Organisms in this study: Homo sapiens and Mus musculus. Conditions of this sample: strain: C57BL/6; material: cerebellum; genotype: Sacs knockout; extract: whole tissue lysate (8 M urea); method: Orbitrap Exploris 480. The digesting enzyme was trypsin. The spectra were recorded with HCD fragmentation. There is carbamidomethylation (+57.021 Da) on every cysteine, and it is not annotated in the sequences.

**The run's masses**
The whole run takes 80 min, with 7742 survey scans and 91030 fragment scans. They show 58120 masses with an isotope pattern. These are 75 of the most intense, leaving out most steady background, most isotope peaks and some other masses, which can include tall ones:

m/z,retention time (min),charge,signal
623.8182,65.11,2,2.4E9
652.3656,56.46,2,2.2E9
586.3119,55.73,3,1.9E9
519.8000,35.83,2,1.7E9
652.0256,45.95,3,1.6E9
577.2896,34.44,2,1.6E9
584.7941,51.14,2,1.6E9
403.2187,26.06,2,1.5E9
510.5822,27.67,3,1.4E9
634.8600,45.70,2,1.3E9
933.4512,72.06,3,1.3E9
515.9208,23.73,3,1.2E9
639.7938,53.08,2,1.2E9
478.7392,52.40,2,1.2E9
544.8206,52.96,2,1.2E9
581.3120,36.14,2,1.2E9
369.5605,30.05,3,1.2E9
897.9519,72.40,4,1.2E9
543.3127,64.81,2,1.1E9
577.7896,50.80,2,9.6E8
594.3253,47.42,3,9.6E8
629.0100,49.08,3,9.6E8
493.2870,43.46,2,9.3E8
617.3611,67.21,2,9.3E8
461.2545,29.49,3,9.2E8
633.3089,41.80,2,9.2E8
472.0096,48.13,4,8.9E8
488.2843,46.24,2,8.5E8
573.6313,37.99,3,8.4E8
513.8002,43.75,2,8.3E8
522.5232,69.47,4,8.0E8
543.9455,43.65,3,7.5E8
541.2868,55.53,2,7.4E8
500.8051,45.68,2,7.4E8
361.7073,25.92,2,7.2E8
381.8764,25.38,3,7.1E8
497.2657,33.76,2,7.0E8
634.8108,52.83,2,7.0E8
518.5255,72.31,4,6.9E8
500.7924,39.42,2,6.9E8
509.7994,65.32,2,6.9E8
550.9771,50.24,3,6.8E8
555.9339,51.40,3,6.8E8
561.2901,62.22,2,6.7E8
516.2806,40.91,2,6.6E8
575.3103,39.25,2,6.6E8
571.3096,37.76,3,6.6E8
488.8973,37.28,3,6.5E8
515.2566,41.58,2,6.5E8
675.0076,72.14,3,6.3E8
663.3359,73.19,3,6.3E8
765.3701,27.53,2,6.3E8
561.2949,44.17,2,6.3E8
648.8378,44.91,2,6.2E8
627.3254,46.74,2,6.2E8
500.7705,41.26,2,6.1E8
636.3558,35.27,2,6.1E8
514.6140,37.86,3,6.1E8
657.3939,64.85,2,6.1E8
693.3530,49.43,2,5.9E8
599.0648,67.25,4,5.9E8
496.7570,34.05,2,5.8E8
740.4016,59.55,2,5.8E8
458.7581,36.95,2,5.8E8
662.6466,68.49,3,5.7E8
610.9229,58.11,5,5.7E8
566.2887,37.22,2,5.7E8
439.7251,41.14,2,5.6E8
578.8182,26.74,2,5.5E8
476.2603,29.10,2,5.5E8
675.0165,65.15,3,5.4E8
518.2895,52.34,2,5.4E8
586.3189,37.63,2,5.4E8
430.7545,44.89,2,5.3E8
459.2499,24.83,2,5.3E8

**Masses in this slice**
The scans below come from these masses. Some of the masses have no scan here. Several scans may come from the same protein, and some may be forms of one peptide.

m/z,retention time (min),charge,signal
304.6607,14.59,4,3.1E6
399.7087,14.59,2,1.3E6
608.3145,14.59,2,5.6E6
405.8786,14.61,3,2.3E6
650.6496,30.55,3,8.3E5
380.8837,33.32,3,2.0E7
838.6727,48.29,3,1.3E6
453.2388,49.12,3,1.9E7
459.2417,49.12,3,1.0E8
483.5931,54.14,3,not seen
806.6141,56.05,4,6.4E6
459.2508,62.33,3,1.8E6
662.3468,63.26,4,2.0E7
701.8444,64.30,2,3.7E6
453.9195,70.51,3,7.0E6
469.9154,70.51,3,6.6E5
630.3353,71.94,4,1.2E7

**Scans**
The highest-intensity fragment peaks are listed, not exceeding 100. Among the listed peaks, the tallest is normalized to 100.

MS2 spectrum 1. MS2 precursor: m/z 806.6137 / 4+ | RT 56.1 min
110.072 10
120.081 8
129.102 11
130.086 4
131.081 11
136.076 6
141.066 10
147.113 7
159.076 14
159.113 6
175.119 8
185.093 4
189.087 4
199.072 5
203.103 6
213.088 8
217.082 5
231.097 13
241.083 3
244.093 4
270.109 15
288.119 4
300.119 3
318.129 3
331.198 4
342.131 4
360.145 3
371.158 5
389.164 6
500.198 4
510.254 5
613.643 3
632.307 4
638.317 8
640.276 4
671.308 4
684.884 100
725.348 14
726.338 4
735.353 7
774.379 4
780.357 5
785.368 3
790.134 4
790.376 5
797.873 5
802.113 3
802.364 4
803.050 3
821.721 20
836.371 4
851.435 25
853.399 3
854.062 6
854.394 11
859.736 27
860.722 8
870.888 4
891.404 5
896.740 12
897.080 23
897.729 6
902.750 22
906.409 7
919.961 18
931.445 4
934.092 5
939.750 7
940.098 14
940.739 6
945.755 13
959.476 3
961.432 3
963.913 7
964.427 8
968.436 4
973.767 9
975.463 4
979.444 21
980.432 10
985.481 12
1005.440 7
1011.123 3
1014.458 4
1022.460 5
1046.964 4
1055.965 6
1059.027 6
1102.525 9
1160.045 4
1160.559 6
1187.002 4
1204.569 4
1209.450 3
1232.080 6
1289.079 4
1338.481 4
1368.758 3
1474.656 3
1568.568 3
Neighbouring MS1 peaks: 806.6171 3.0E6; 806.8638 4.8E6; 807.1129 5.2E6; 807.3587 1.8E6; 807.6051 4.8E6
Assignments:
immonium H: 110.072
immonium F: 120.081
a2: 131.081
b2-H2O: 141.066
b2: 159.076
y1: 175.119
int DP-CO: 185.093
int SE-CO: 189.087
int SE-H2O: 199.072
int ET-CO: 203.103
int DP: 213.088
int SE: 217.082
int ET: 231.097
int EN: 244.093
b3-H2O: 270.109
b3: 288.119
int SET-H2O: 300.119
int SET: 318.129
b4-H2O: 371.158
b4: 389.164
b5-H2O: 500.198
y15+++: 613.643
y11++: 684.884
y18+++: 735.353
precursor-H2O++++: 802.113
precursor-NH3++++: 802.364
y21+++: 821.721
y14++: 851.435
y22+++: 859.736
y23+++: 902.750
y15++: 919.961
y24+++: 945.755
y25+++: 979.444
y16++: 985.481
y26+++: 1022.460
y17++: 1059.027
y18++: 1102.525
y19++: 1160.045
y21++: 1232.080
y22++: 1289.079
y11: 1368.758
Best match: ASETEENGSDSFMHSMDPQLERQVETIR (near certain)

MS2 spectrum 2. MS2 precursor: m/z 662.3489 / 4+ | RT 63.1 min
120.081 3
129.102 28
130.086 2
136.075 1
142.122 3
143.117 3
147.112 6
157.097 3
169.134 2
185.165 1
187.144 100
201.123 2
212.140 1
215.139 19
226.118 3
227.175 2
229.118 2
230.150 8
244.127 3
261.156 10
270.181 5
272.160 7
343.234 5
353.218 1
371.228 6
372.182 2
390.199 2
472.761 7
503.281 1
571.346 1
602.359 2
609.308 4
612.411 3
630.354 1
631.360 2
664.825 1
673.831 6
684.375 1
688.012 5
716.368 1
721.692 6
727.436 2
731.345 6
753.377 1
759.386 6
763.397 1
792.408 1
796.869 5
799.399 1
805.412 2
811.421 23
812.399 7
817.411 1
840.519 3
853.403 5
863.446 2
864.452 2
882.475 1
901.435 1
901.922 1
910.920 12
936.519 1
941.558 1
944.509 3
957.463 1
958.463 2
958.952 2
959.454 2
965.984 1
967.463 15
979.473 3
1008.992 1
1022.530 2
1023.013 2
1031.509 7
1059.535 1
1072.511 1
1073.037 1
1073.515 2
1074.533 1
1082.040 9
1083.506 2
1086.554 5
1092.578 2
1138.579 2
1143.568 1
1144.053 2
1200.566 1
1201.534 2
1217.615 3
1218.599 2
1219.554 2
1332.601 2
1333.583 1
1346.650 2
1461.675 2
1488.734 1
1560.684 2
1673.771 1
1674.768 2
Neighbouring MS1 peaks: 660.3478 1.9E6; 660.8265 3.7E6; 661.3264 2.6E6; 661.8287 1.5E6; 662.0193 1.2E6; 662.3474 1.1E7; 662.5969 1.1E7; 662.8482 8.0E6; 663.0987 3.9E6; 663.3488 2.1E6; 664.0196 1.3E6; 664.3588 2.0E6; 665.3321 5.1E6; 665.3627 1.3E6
Assignments:
y1-H2O: 129.102
y1-NH3: 130.086
y1: 147.112
int GV: 157.097
a2: 187.144
int LD-CO: 201.123
int TK-H2O: 212.140
b2: 215.139
int LD: 229.118
int TK: 230.150
y2-NH3: 244.127
y2: 261.156
int IGV: 270.181
b3: 272.160
a4: 343.234
b4-H2O: 353.218
b4: 371.228
y3-H2O: 372.182
y3: 390.199
y8++: 472.761
y4: 503.281
y5: 602.359
y11++: 609.308
y12-H2O++: 664.825
y12++: 673.831
y18+++: 688.012
y19+++: 721.692
y13++: 731.345
y20+++: 759.386
y21+++: 792.408
y14++: 796.869
y22+++: 811.421
y15++: 853.403
y16-H2O++: 901.922
y16++: 910.920
b9: 941.558
y8: 944.509
y17-H2O++: 958.463
y17-NH3++: 958.952
y17-NH3++ isotope: 959.454
y17++: 967.463
b19++: 1023.013
y18++: 1031.509
y9: 1059.535
y19-H2O++: 1073.037
y19-NH3++: 1073.515
y19++: 1082.040
y20++: 1138.579
y10-NH3: 1143.568
y11: 1217.615
y12: 1346.650
y13: 1461.675
Best match: TIGVITKLDLMDEGTDARDVLENK (near certain)

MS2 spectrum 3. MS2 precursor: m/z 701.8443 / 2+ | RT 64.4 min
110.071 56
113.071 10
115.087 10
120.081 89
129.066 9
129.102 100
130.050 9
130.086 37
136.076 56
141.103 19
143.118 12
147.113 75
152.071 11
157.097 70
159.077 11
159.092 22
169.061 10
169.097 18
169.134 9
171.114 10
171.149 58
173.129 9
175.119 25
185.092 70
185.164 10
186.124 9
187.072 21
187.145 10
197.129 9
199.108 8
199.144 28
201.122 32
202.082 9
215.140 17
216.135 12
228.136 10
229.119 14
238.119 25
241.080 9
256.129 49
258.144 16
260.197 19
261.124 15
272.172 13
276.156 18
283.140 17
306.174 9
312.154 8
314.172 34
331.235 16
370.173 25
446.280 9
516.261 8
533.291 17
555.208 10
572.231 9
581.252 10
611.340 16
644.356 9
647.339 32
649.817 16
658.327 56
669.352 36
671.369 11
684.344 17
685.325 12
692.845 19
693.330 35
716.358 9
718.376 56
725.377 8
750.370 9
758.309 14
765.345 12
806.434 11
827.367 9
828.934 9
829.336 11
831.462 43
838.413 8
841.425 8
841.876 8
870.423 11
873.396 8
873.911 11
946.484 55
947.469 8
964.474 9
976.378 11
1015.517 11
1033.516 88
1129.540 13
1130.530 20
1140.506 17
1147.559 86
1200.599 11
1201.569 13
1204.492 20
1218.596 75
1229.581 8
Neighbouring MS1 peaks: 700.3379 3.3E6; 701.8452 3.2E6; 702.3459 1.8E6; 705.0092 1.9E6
Assignments:
y1-H2O: 129.102
y1-NH3: 130.086
int PA-CO: 141.103
y1: 147.113
a2: 157.097
int DA-CO: 159.077
int PA: 169.097
b2: 185.092
int DA: 187.072
int DL-CO: 201.122
int NS: 202.082
a3: 228.136
int DL: 229.119
b3-H2O: 238.119
b3: 256.129
y2: 260.197
int PAN: 283.140
y3: 331.235
b4: 370.173
y5-NH3: 516.261
y5: 533.291
b6-NH3: 555.208
b6: 572.231
y6: 647.339
y13-NH3++: 649.817
y13++: 658.327
precursor-H2O++: 692.845
precursor-NH3++: 693.330
y7: 718.376
y8: 831.462
y9: 946.484
y10: 1033.516
y11-H2O: 1129.540
y11-NH3: 1130.530
y11: 1147.559
y12-NH3: 1201.569
y12: 1218.596
Best match: SPANSDLANSDALK (near certain)

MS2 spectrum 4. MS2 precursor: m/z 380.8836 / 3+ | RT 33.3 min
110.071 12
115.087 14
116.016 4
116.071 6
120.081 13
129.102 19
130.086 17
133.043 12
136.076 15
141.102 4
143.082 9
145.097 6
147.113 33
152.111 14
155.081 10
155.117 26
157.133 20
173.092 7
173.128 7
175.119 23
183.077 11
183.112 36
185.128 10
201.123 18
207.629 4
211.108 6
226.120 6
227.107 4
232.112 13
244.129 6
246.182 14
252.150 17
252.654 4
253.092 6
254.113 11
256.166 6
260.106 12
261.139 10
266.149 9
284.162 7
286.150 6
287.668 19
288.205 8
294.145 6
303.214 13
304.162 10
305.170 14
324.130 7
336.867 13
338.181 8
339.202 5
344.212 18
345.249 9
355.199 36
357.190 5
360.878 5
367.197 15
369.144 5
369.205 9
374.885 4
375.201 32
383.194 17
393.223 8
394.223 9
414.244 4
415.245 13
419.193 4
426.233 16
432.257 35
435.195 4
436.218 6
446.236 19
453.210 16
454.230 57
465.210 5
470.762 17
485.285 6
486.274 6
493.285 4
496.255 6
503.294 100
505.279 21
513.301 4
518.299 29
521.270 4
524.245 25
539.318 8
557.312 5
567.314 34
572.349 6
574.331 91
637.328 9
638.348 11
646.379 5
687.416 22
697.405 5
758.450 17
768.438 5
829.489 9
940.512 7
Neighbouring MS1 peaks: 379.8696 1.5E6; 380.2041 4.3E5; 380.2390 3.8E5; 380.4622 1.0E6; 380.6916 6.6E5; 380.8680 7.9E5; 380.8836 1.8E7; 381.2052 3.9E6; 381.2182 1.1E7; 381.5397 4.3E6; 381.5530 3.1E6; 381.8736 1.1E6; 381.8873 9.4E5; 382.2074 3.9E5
Assignments:
int AA-CO: 115.087
y1-H2O: 129.102
y1-NH3: 130.086
int AA: 143.082
y1: 147.113
y2++: 152.111
int T[Dehydrated]A: 155.081
int AL-CO: 157.133
int AL: 185.128
a2: 201.123
y3-H2O++: 207.629
b2-H2O: 211.108
int T[Dehydrated]AA: 226.120
y4++: 252.150
int AAL: 256.166
a3: 284.162
int ER: 286.150
y5++: 287.668
b3-H2O: 294.145
y2: 303.214
int IT[Dehydrated]AA: 339.202
y6++: 344.212
a4: 355.199
int AER: 357.190
precursor-H2O+++: 374.885
b4: 383.194
y3-H2O: 414.244
y8++: 415.245
a5: 426.233
y3: 432.257
b5-H2O: 436.218
b5: 454.230
y4-H2O: 485.285
y4-NH3: 486.274
y4: 503.294
y10++: 513.301
a6: 539.318
y5-NH3: 557.312
b6: 567.314
y5: 574.331
b7: 638.348
y6: 687.416
y7: 758.450
y8: 829.489
Best match: DIT[Dehydrated]AALAAERK (toss-up) or D[Dehydrated]ITAALAAERK (toss-up)

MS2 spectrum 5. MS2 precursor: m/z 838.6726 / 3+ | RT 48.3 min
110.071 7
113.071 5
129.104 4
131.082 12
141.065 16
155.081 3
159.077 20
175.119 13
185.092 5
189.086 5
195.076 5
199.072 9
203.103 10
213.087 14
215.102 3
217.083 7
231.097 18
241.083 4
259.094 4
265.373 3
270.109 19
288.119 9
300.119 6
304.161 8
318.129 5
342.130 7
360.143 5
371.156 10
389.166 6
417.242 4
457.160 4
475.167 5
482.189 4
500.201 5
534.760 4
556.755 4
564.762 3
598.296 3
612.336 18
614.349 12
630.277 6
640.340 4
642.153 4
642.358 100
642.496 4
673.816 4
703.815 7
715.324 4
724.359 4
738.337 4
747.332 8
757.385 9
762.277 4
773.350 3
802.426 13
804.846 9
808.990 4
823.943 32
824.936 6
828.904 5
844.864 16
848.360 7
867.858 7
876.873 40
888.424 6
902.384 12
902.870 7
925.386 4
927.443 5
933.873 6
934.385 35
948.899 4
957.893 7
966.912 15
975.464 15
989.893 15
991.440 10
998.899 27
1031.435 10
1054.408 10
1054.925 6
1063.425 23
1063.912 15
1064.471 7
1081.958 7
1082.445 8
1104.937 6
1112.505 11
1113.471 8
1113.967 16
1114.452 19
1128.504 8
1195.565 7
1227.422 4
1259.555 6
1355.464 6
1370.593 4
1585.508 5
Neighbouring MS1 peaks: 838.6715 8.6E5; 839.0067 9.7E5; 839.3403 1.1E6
Relative to scan 1, this peptide measures about 709.43 Da lighter. The peaks in common include that scan's b2, b3, b4 and y1. Moved by the same mass, divided by the ion's charge: that scan's y22++ to 934.385 (y16++ here).
Assignments:
immonium H: 110.071
a2: 131.082
b2-H2O: 141.065
b2: 159.077
y1: 175.119
int DP-CO: 185.092
int SE-CO: 189.086
int SE-H2O: 199.072
int ET-CO: 203.103
int DP: 213.087
int SE: 217.083
int ET: 231.097
int EE-H2O: 241.083
int EE: 259.094
b3-H2O: 270.109
b3: 288.119
int SET-H2O: 300.119
y2: 304.161
int SET: 318.129
int ETE-H2O: 342.130
int ETE: 360.143
b4-H2O: 371.156
b4: 389.166
y3: 417.242
int TEEN[Deamidated]: 475.167
b5-H2O: 500.201
y9++: 556.755
y10++: 630.277
y5: 642.358
y11++: 703.815
y12-H2O++: 738.337
y12++: 747.332
y6: 757.385
b7: 762.277
y13++: 804.846
y14++: 848.360
y15-H2O++: 867.858
y15++: 876.873
y7: 888.424
y16-CH4SO++: 902.384
y16-H2O++: 925.386
y16++: 934.385
y17-CH4SO++: 966.912
y8: 975.464
y17-H2O++: 989.893
y17++: 998.899
y18-H2O++: 1054.408
y18-NH3++: 1054.925
y18++: 1063.425
y19-CH4SO++: 1081.958
y19-H2O++: 1104.937
y9: 1112.505
y19++: 1113.967
y10: 1259.555
Best match: ASETEEN[Deamidated]GSDSFM[Oxidation]HSMDPQLER (likely) or ASETEEN[Deamidated]GSDSFMH[Oxidation]SMDPQLER (long shot)

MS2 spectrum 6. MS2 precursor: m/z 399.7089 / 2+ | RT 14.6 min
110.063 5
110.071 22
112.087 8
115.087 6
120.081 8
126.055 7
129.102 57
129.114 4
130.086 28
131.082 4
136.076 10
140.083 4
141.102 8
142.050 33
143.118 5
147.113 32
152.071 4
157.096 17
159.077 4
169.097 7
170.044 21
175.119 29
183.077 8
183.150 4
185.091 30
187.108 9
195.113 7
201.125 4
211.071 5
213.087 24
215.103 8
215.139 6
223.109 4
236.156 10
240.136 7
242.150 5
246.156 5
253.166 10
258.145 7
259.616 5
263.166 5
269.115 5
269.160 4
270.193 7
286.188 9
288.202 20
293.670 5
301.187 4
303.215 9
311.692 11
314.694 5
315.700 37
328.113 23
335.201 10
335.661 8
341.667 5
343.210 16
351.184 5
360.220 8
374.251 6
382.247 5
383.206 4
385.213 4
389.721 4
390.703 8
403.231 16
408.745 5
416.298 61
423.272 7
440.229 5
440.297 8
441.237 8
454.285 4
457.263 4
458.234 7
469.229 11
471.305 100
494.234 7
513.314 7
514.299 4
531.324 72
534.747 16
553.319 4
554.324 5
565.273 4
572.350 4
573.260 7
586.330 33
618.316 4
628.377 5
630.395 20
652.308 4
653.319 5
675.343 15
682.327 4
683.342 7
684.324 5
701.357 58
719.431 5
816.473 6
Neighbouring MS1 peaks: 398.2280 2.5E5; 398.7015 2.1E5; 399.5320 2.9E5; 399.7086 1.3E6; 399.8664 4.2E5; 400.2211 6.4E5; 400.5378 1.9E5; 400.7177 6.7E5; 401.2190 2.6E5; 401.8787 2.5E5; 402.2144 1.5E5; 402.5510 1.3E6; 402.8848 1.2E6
Assignments:
immonium R-NH3: 112.087
y1-H2O: 129.102
immonium R: 129.114
y1-NH3: 130.086
y1: 147.113
a2: 185.091
b2: 213.087
y4++: 236.156
y2-NH3: 286.188
y5++: 293.670
y2: 303.215
b3: 328.113
y6++: 351.184
y3: 374.251
precursor-H2O++: 390.703
int DPAR: 440.229
y4-NH3: 454.285
y4: 471.305
y5: 586.330
b6: 652.308
y6-H2O: 683.342
y6-NH3: 684.324
y6: 701.357
Best match: PDDPARK (near certain)

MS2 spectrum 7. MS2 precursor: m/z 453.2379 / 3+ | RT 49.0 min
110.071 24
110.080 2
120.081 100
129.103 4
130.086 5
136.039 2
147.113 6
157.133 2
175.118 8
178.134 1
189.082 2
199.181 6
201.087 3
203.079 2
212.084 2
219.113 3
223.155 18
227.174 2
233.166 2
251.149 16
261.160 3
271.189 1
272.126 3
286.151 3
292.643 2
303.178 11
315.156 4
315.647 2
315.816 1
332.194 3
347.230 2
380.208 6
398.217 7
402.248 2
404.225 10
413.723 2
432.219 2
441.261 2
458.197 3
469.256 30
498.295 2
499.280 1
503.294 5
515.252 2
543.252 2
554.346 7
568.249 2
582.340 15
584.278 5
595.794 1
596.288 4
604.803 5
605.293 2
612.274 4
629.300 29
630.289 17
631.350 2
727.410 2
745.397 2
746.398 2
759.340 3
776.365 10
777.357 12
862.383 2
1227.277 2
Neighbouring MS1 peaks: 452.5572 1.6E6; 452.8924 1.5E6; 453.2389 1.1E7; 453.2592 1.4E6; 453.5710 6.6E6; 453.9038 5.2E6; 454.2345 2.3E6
Assignments:
immonium H: 110.071
immonium F: 120.081
y1: 175.118
int FA: 219.113
a2: 223.155
int IF-CO: 233.166
b2: 251.149
int IF: 261.160
y2-NH3: 286.151
y2: 303.178
y5++: 315.156
int IFA: 332.194
b3-H2O: 380.208
b3: 398.217
y3: 432.219
a4: 441.261
b4: 469.256
y4: 515.252
a5: 554.346
b5: 582.340
y5-NH3: 612.274
y5: 629.300
y6-NH3: 759.340
y6: 776.365
Best match: HIFALFNT[Dehydrated]EQR (very likely)

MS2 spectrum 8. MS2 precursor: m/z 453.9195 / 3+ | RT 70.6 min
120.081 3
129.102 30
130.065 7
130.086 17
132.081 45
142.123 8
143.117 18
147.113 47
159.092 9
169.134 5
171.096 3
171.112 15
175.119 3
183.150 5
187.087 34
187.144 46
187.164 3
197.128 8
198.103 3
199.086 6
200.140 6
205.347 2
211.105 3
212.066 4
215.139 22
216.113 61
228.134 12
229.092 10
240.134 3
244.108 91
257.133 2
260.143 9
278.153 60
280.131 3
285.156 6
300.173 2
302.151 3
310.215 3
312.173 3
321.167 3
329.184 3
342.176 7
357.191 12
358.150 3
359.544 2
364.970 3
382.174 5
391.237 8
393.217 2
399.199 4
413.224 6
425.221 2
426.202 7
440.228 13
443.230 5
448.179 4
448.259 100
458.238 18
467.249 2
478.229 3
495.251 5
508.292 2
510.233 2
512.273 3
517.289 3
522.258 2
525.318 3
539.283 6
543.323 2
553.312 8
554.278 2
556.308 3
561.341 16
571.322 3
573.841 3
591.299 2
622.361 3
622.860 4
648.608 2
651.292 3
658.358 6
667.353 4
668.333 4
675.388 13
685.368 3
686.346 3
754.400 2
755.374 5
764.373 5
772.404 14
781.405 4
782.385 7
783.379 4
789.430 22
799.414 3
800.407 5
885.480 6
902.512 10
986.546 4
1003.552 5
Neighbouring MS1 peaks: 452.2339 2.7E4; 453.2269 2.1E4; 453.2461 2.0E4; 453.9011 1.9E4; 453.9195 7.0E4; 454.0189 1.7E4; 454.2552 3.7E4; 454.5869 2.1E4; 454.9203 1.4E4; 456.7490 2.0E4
Assignments:
y1-H2O: 129.102
y1-NH3: 130.086
int IG-CO: 143.117
y1: 147.113
immonium W: 159.092
int IG: 171.112
int LT-CO: 187.144
int LT-H2O: 197.128
int IN-CO: 200.140
int LT: 215.139
a2: 216.113
int IN: 228.134
int NN: 229.092
b2: 244.108
y2-H2O: 260.143
y2: 278.153
int NIG: 285.156
int WL: 300.173
int GIM: 302.151
int TIN: 329.184
int INN: 342.176
b3: 357.191
y3: 391.237
int NNIG: 399.199
b4-H2O: 440.228
y4: 448.259
b4: 458.238
b5-H2O: 553.312
y5: 561.341
b5: 571.322
y6-NH3: 658.358
b6-H2O: 667.353
b6-NH3: 668.333
y6: 675.388
b6: 685.368
y7-NH3: 772.404
b7-H2O: 781.405
b7-NH3: 782.385
y7: 789.430
b7: 799.414
y8-NH3: 885.480
y8: 902.512
y9-NH3: 986.546
y9: 1003.552
Best match: GWLTINNIGIMK (near certain)

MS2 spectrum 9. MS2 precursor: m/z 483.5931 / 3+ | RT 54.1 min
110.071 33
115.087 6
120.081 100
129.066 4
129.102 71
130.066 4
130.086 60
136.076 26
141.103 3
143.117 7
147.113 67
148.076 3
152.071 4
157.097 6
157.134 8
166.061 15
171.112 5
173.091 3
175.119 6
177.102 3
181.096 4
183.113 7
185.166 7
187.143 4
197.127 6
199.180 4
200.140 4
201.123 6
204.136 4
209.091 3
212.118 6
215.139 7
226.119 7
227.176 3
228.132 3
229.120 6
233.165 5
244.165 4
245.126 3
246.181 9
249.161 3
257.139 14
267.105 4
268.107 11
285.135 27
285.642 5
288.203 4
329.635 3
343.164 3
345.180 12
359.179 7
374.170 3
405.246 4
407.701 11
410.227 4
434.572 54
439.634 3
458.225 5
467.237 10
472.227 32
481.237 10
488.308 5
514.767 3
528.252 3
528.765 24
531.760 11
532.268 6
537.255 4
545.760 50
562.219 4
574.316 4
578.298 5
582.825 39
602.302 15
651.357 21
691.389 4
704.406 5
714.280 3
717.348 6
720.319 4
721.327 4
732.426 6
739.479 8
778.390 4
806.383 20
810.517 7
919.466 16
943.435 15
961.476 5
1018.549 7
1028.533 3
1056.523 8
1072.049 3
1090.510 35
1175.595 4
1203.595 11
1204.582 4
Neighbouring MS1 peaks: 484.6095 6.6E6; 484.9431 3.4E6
Assignments:
immonium H: 110.071
immonium F: 120.081
y1-H2O: 129.102
y1-NH3: 130.086
y1: 147.113
int FP: 245.126
y2: 246.181
a2: 257.139
b2: 285.135
b4++: 285.642
b5++: 359.179
int PFE: 374.170
b6++: 407.701
y10+++: 434.572
b7-H2O++: 472.227
b7++: 481.237
y4: 488.308
b8++: 545.760
y9-NH3++: 574.316
y9++: 582.825
b9++: 602.302
y10++: 651.357
b5: 717.348
y6: 732.426
b7: 961.476
b8: 1090.510
a9: 1175.595
b9: 1203.595
Best match: FHERFPFELVK (toss-up) or FHERFPFEIVK (toss-up)

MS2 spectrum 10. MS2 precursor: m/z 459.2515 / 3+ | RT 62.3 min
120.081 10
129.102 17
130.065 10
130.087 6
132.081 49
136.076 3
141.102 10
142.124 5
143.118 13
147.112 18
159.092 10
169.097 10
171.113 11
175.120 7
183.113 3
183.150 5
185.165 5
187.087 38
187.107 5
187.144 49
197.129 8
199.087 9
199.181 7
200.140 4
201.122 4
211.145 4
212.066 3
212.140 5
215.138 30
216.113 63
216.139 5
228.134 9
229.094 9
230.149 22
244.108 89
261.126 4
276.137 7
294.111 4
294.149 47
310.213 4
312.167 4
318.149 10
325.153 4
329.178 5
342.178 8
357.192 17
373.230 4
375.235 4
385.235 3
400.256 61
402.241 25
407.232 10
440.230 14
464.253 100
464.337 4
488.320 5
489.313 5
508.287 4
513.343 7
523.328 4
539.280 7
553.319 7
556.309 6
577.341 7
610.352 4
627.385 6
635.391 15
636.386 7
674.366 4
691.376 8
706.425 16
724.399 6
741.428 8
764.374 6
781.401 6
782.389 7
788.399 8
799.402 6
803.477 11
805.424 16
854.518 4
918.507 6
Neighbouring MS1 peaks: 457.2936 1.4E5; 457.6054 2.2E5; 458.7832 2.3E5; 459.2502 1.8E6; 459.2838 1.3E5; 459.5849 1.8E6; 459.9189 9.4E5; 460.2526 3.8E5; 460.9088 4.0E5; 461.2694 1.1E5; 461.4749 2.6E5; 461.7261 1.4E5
Against scan 8, this peptide measures about 16.00 Da heavier. The peaks in common include scan 8's b2, b3, b7 and y1. Shifted by that mass: that scan's y2 to 294.149, y3 to 407.232, y4 to 464.253, y5 to 577.341, y6 to 691.376.
Assignments:
y1-H2O: 129.102
y1-NH3: 130.087
int IG-CO: 143.118
y1: 147.112
immonium W: 159.092
int IG: 171.113
int LT-CO: 187.144
int LT-H2O: 197.129
int IN-CO: 200.140
int LT: 215.138
a2: 216.113
int IN: 228.134
int NN: 229.094
y2-CH4SO: 230.149
b2: 244.108
int IM[Oxidation]: 261.126
y2-H2O: 276.137
y2: 294.149
int GIM[Oxidation]: 318.149
int INN: 342.178
b3: 357.192
y4-CH4SO: 400.256
y3: 407.232
b4-H2O: 440.230
y4: 464.253
y5-CH4SO: 513.343
y5: 577.341
y6-CH4SO: 627.385
y6: 691.376
y7-CH4SO: 741.428
b7-H2O: 781.401
b7-NH3: 782.389
y7-NH3: 788.399
b7: 799.402
y7: 805.424
y8: 918.507
Best match: GWLTINNIGIM[Oxidation]K (near certain)

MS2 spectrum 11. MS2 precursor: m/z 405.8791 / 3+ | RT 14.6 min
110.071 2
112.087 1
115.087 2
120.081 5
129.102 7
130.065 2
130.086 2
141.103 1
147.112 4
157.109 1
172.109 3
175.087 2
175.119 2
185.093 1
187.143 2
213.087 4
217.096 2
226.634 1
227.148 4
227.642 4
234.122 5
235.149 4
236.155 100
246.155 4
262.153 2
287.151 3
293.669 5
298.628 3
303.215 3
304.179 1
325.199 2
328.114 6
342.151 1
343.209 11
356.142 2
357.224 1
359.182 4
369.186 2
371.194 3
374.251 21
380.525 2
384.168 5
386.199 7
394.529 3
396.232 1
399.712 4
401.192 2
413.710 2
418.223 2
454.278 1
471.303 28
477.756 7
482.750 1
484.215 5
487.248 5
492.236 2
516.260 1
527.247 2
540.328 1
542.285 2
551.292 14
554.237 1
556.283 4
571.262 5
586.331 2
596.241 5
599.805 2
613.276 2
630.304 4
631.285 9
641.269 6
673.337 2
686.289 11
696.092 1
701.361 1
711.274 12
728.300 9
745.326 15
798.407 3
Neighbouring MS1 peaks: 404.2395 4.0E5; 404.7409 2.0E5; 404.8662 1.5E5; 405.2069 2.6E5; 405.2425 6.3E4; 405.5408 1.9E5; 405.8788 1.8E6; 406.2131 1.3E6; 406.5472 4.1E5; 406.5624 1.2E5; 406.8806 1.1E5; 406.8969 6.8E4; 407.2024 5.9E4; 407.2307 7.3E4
Against scan 6, this peptide measures about 417.21 Da heavier. Recurring here: that scan's y1, y2, y3, y4, y4++, y5, y5++ and y6. Moved by the same mass: that scan's b2 to 630.304 (b5 here), b3 to 745.326 (b6 here).
Assignments:
immonium R-NH3: 112.087
immonium F: 120.081
y1-H2O: 129.102
y1-NH3: 130.086
y1: 147.112
int PD-CO: 185.093
int PD: 213.087
y4-NH3++: 227.642
a2: 234.122
y4++: 236.155
y5++: 293.669
y2: 303.215
int FR: 304.179
int PAR: 325.199
int PDD: 328.114
y3-NH3: 357.224
int RPD: 369.186
y3: 374.251
y7++: 399.712
b3-NH3: 401.192
b3: 418.223
y4-NH3: 454.278
y4: 471.303
y8++: 477.756
int RPDD: 484.215
int FRPD: 516.260
y9-H2O++: 542.285
y9++: 551.292
y5: 586.331
b5-NH3: 613.276
b5: 630.304
y6: 701.361
b6-NH3: 728.300
b6: 745.326
y7: 798.407
Best match: NFRPDDPARK (near certain)

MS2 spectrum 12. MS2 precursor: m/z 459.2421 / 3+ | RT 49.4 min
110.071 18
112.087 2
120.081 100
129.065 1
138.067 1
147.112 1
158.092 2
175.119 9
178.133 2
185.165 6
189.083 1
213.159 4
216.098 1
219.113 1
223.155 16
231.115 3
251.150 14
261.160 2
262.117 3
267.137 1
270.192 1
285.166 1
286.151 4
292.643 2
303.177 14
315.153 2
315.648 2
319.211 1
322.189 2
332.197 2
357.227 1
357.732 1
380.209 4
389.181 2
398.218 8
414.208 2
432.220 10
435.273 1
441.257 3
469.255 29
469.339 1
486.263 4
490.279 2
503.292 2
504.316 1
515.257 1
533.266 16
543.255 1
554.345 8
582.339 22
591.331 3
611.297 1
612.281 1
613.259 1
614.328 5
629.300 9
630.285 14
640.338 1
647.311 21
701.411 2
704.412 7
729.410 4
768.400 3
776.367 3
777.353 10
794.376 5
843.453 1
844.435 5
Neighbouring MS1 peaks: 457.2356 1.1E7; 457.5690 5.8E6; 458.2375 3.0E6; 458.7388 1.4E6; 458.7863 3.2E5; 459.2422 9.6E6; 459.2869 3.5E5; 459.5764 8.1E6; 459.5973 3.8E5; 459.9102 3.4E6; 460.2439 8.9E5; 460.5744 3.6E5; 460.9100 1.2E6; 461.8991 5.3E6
Compared with scan 7, the neutral mass is about 18.01 Da heavier. The peaks in common include that scan's b2, b3, b4, b5, y1, y2 and y3. Shifted by that mass: scan 7's y4 to 533.266, y5 to 647.311, y6 to 794.376.
Assignments:
immonium H: 110.071
immonium R-NH3: 112.087
immonium F: 120.081
y1-NH3: 158.092
y1: 175.119
int NT: 216.098
int FA: 219.113
a2: 223.155
b2: 251.150
int IF: 261.160
int FN: 262.117
y4++: 267.137
y2-H2O: 285.166
y2-NH3: 286.151
y2: 303.177
y5-H2O++: 315.153
y5-NH3++: 315.648
int IFA: 332.197
b3-H2O: 380.209
y6-NH3++: 389.181
b3: 398.218
y3-H2O: 414.208
y3: 432.220
b4: 469.255
y4-H2O: 515.257
y4: 533.266
a5: 554.345
b5: 582.339
y5-H2O: 629.300
y5-NH3: 630.285
y5: 647.311
a6: 701.411
b6: 729.410
y6-H2O: 776.367
y6-NH3: 777.353
y6: 794.376
b7: 843.453
Best match: HIFALFNTEQR (near certain)

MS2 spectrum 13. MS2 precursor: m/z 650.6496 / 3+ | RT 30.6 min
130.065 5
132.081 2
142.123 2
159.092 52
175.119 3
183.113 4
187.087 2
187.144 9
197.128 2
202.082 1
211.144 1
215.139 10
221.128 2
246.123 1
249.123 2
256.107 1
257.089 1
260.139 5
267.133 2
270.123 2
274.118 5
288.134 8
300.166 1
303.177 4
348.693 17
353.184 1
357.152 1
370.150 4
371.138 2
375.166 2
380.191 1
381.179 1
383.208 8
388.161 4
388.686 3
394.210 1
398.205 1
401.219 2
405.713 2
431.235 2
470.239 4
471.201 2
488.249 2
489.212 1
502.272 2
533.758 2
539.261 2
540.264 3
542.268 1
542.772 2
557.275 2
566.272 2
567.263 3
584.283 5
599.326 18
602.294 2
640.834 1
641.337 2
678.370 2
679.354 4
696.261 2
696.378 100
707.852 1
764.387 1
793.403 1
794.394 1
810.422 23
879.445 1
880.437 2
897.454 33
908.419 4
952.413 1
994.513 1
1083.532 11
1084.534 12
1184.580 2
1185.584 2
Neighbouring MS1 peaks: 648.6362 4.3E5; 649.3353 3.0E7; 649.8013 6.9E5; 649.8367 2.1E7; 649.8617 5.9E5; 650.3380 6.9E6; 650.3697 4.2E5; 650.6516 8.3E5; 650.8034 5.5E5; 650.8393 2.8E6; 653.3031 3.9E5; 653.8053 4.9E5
Assignments: -
Best match: no confident match

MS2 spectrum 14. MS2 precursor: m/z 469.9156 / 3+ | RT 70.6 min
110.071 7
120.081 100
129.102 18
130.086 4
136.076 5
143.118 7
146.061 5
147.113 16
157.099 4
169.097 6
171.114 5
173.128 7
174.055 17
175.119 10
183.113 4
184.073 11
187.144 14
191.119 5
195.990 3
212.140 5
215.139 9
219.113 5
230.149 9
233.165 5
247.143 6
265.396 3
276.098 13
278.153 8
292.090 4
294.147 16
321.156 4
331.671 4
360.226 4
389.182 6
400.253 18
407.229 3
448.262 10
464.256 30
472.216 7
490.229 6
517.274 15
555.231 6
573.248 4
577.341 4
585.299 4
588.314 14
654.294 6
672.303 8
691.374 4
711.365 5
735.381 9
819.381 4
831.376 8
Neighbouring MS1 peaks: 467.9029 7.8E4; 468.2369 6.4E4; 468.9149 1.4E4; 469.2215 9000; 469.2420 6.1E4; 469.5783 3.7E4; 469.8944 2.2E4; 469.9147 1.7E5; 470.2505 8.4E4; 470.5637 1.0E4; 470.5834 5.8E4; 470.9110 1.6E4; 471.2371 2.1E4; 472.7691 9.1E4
Against scan 10, the neutral mass is about 31.99 Da heavier. The peaks in common include that scan's y1, y2, y3, y4, y5 and y6. Shifted by that mass: that scan's b2 to 276.098, b3 to 389.182.
Assignments:
y1-H2O: 129.102
y1-NH3: 130.086
y1: 147.113
y2-CH4SO: 230.149
b2: 276.098
y2: 294.147
b3: 389.182
y4-CH4SO: 400.253
y3: 407.229
y4: 464.256
b4-H2O: 472.216
b4: 490.229
y5: 577.341
b5-H2O: 585.299
y6: 691.374
Best match: GW[Dioxidation]LTINNIGIM[Oxidation]K (very likely)

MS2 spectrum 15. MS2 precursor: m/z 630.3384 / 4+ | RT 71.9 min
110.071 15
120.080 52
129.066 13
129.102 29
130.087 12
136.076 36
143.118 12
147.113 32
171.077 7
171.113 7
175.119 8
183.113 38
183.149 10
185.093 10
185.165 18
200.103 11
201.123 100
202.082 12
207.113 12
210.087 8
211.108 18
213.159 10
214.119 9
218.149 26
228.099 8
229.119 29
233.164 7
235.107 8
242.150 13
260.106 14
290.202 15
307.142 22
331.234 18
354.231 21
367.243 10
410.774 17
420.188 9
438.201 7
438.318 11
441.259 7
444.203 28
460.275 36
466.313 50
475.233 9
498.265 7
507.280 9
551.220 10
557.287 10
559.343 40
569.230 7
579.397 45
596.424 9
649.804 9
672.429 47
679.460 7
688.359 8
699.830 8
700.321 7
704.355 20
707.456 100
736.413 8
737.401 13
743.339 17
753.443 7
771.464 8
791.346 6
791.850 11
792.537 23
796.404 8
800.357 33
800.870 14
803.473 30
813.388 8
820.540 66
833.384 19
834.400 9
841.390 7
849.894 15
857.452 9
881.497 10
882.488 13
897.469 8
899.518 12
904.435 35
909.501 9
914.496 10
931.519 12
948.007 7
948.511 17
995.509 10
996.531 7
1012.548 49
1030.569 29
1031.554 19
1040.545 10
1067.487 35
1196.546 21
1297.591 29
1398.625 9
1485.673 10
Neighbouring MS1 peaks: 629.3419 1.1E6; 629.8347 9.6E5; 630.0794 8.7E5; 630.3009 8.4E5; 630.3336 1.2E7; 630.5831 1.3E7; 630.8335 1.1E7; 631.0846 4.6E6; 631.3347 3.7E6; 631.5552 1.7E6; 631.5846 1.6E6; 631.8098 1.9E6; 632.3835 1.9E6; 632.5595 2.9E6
Assignments:
immonium H: 110.071
immonium F: 120.080
y1-H2O: 129.102
y1-NH3: 130.087
immonium Y: 136.076
y1: 147.113
b3-H2O++: 175.119
int LV-CO: 185.165
int NS: 202.082
int YA-CO: 207.113
int LV: 213.159
int VN: 214.119
int YA: 235.107
int LQ: 242.150
b5++: 290.202
y2: 307.142
b6++: 354.231
b3: 367.243
b7++: 410.774
a4: 438.318
y3: 444.203
b4: 466.313
y4: 557.287
b5: 579.397
a6: 679.460
y11++: 699.830
y5: 704.355
b6: 707.456
y12++: 743.339
y13-H2O++: 791.346
y13-NH3++: 791.850
y13++: 800.357
b7: 820.540
y14++: 849.894
y7: 904.435
y8: 1067.487
y9: 1196.546
y10: 1297.591
y11: 1398.625
y12: 1485.673
Best match: RPLVLQLVNSTTEYAEFLHCK (very likely)

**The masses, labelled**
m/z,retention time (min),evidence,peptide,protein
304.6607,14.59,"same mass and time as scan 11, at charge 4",NFRPDDPARK,Dnm1
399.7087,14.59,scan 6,PDDPARK,Dnm1
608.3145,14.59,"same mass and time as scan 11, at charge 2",NFRPDDPARK,Dnm1
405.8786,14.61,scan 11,NFRPDDPARK,Dnm1
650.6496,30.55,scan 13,not assigned,-
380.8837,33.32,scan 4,DIT[Dehydrated]AALAAERK (site uncertain),Dnm1
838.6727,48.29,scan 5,ASETEEN[Deamidated]GSDSFM[Oxidation]HSMDPQLER (site uncertain),Dnm1
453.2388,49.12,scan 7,HIFALFNT[Dehydrated]EQR,Dnm1 (or a close relative)
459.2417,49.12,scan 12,HIFALFNTEQR,Dnm1 (or a close relative)
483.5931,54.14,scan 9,FHERFPFELVK (I or L uncertain),Dnm1 (or a close relative)
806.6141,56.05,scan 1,ASETEENGSDSFMHSMDPQLERQVETIR,Dnm1
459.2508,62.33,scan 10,GWLTINNIGIM[Oxidation]K,Dnm1
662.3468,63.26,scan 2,TIGVITKLDLMDEGTDARDVLENK,Dnm1 (or a close relative)
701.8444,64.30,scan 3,SPANSDLANSDALK,Dnm1
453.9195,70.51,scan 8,GWLTINNIGIMK,Dnm1
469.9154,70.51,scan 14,GW[Dioxidation]LTINNIGIM[Oxidation]K,Dnm1
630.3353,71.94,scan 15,RPLVLQLVNSTTEYAEFLHCK,Dnm1

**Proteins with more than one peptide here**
- Scans 1, 2, 3, 4, 5, 6, 7, 8, 9, 10, 11, 12, 14 and 15: 11 peptides of Dynamin-1 (Dnm1, P39053). These scans cover residues 67-87, 175-188, 200-223, 247-257, 316-325, 366-376, 524-535, 584-594 and 636-663 of its 867 residues. 3 of the peptides could also come from a close relative.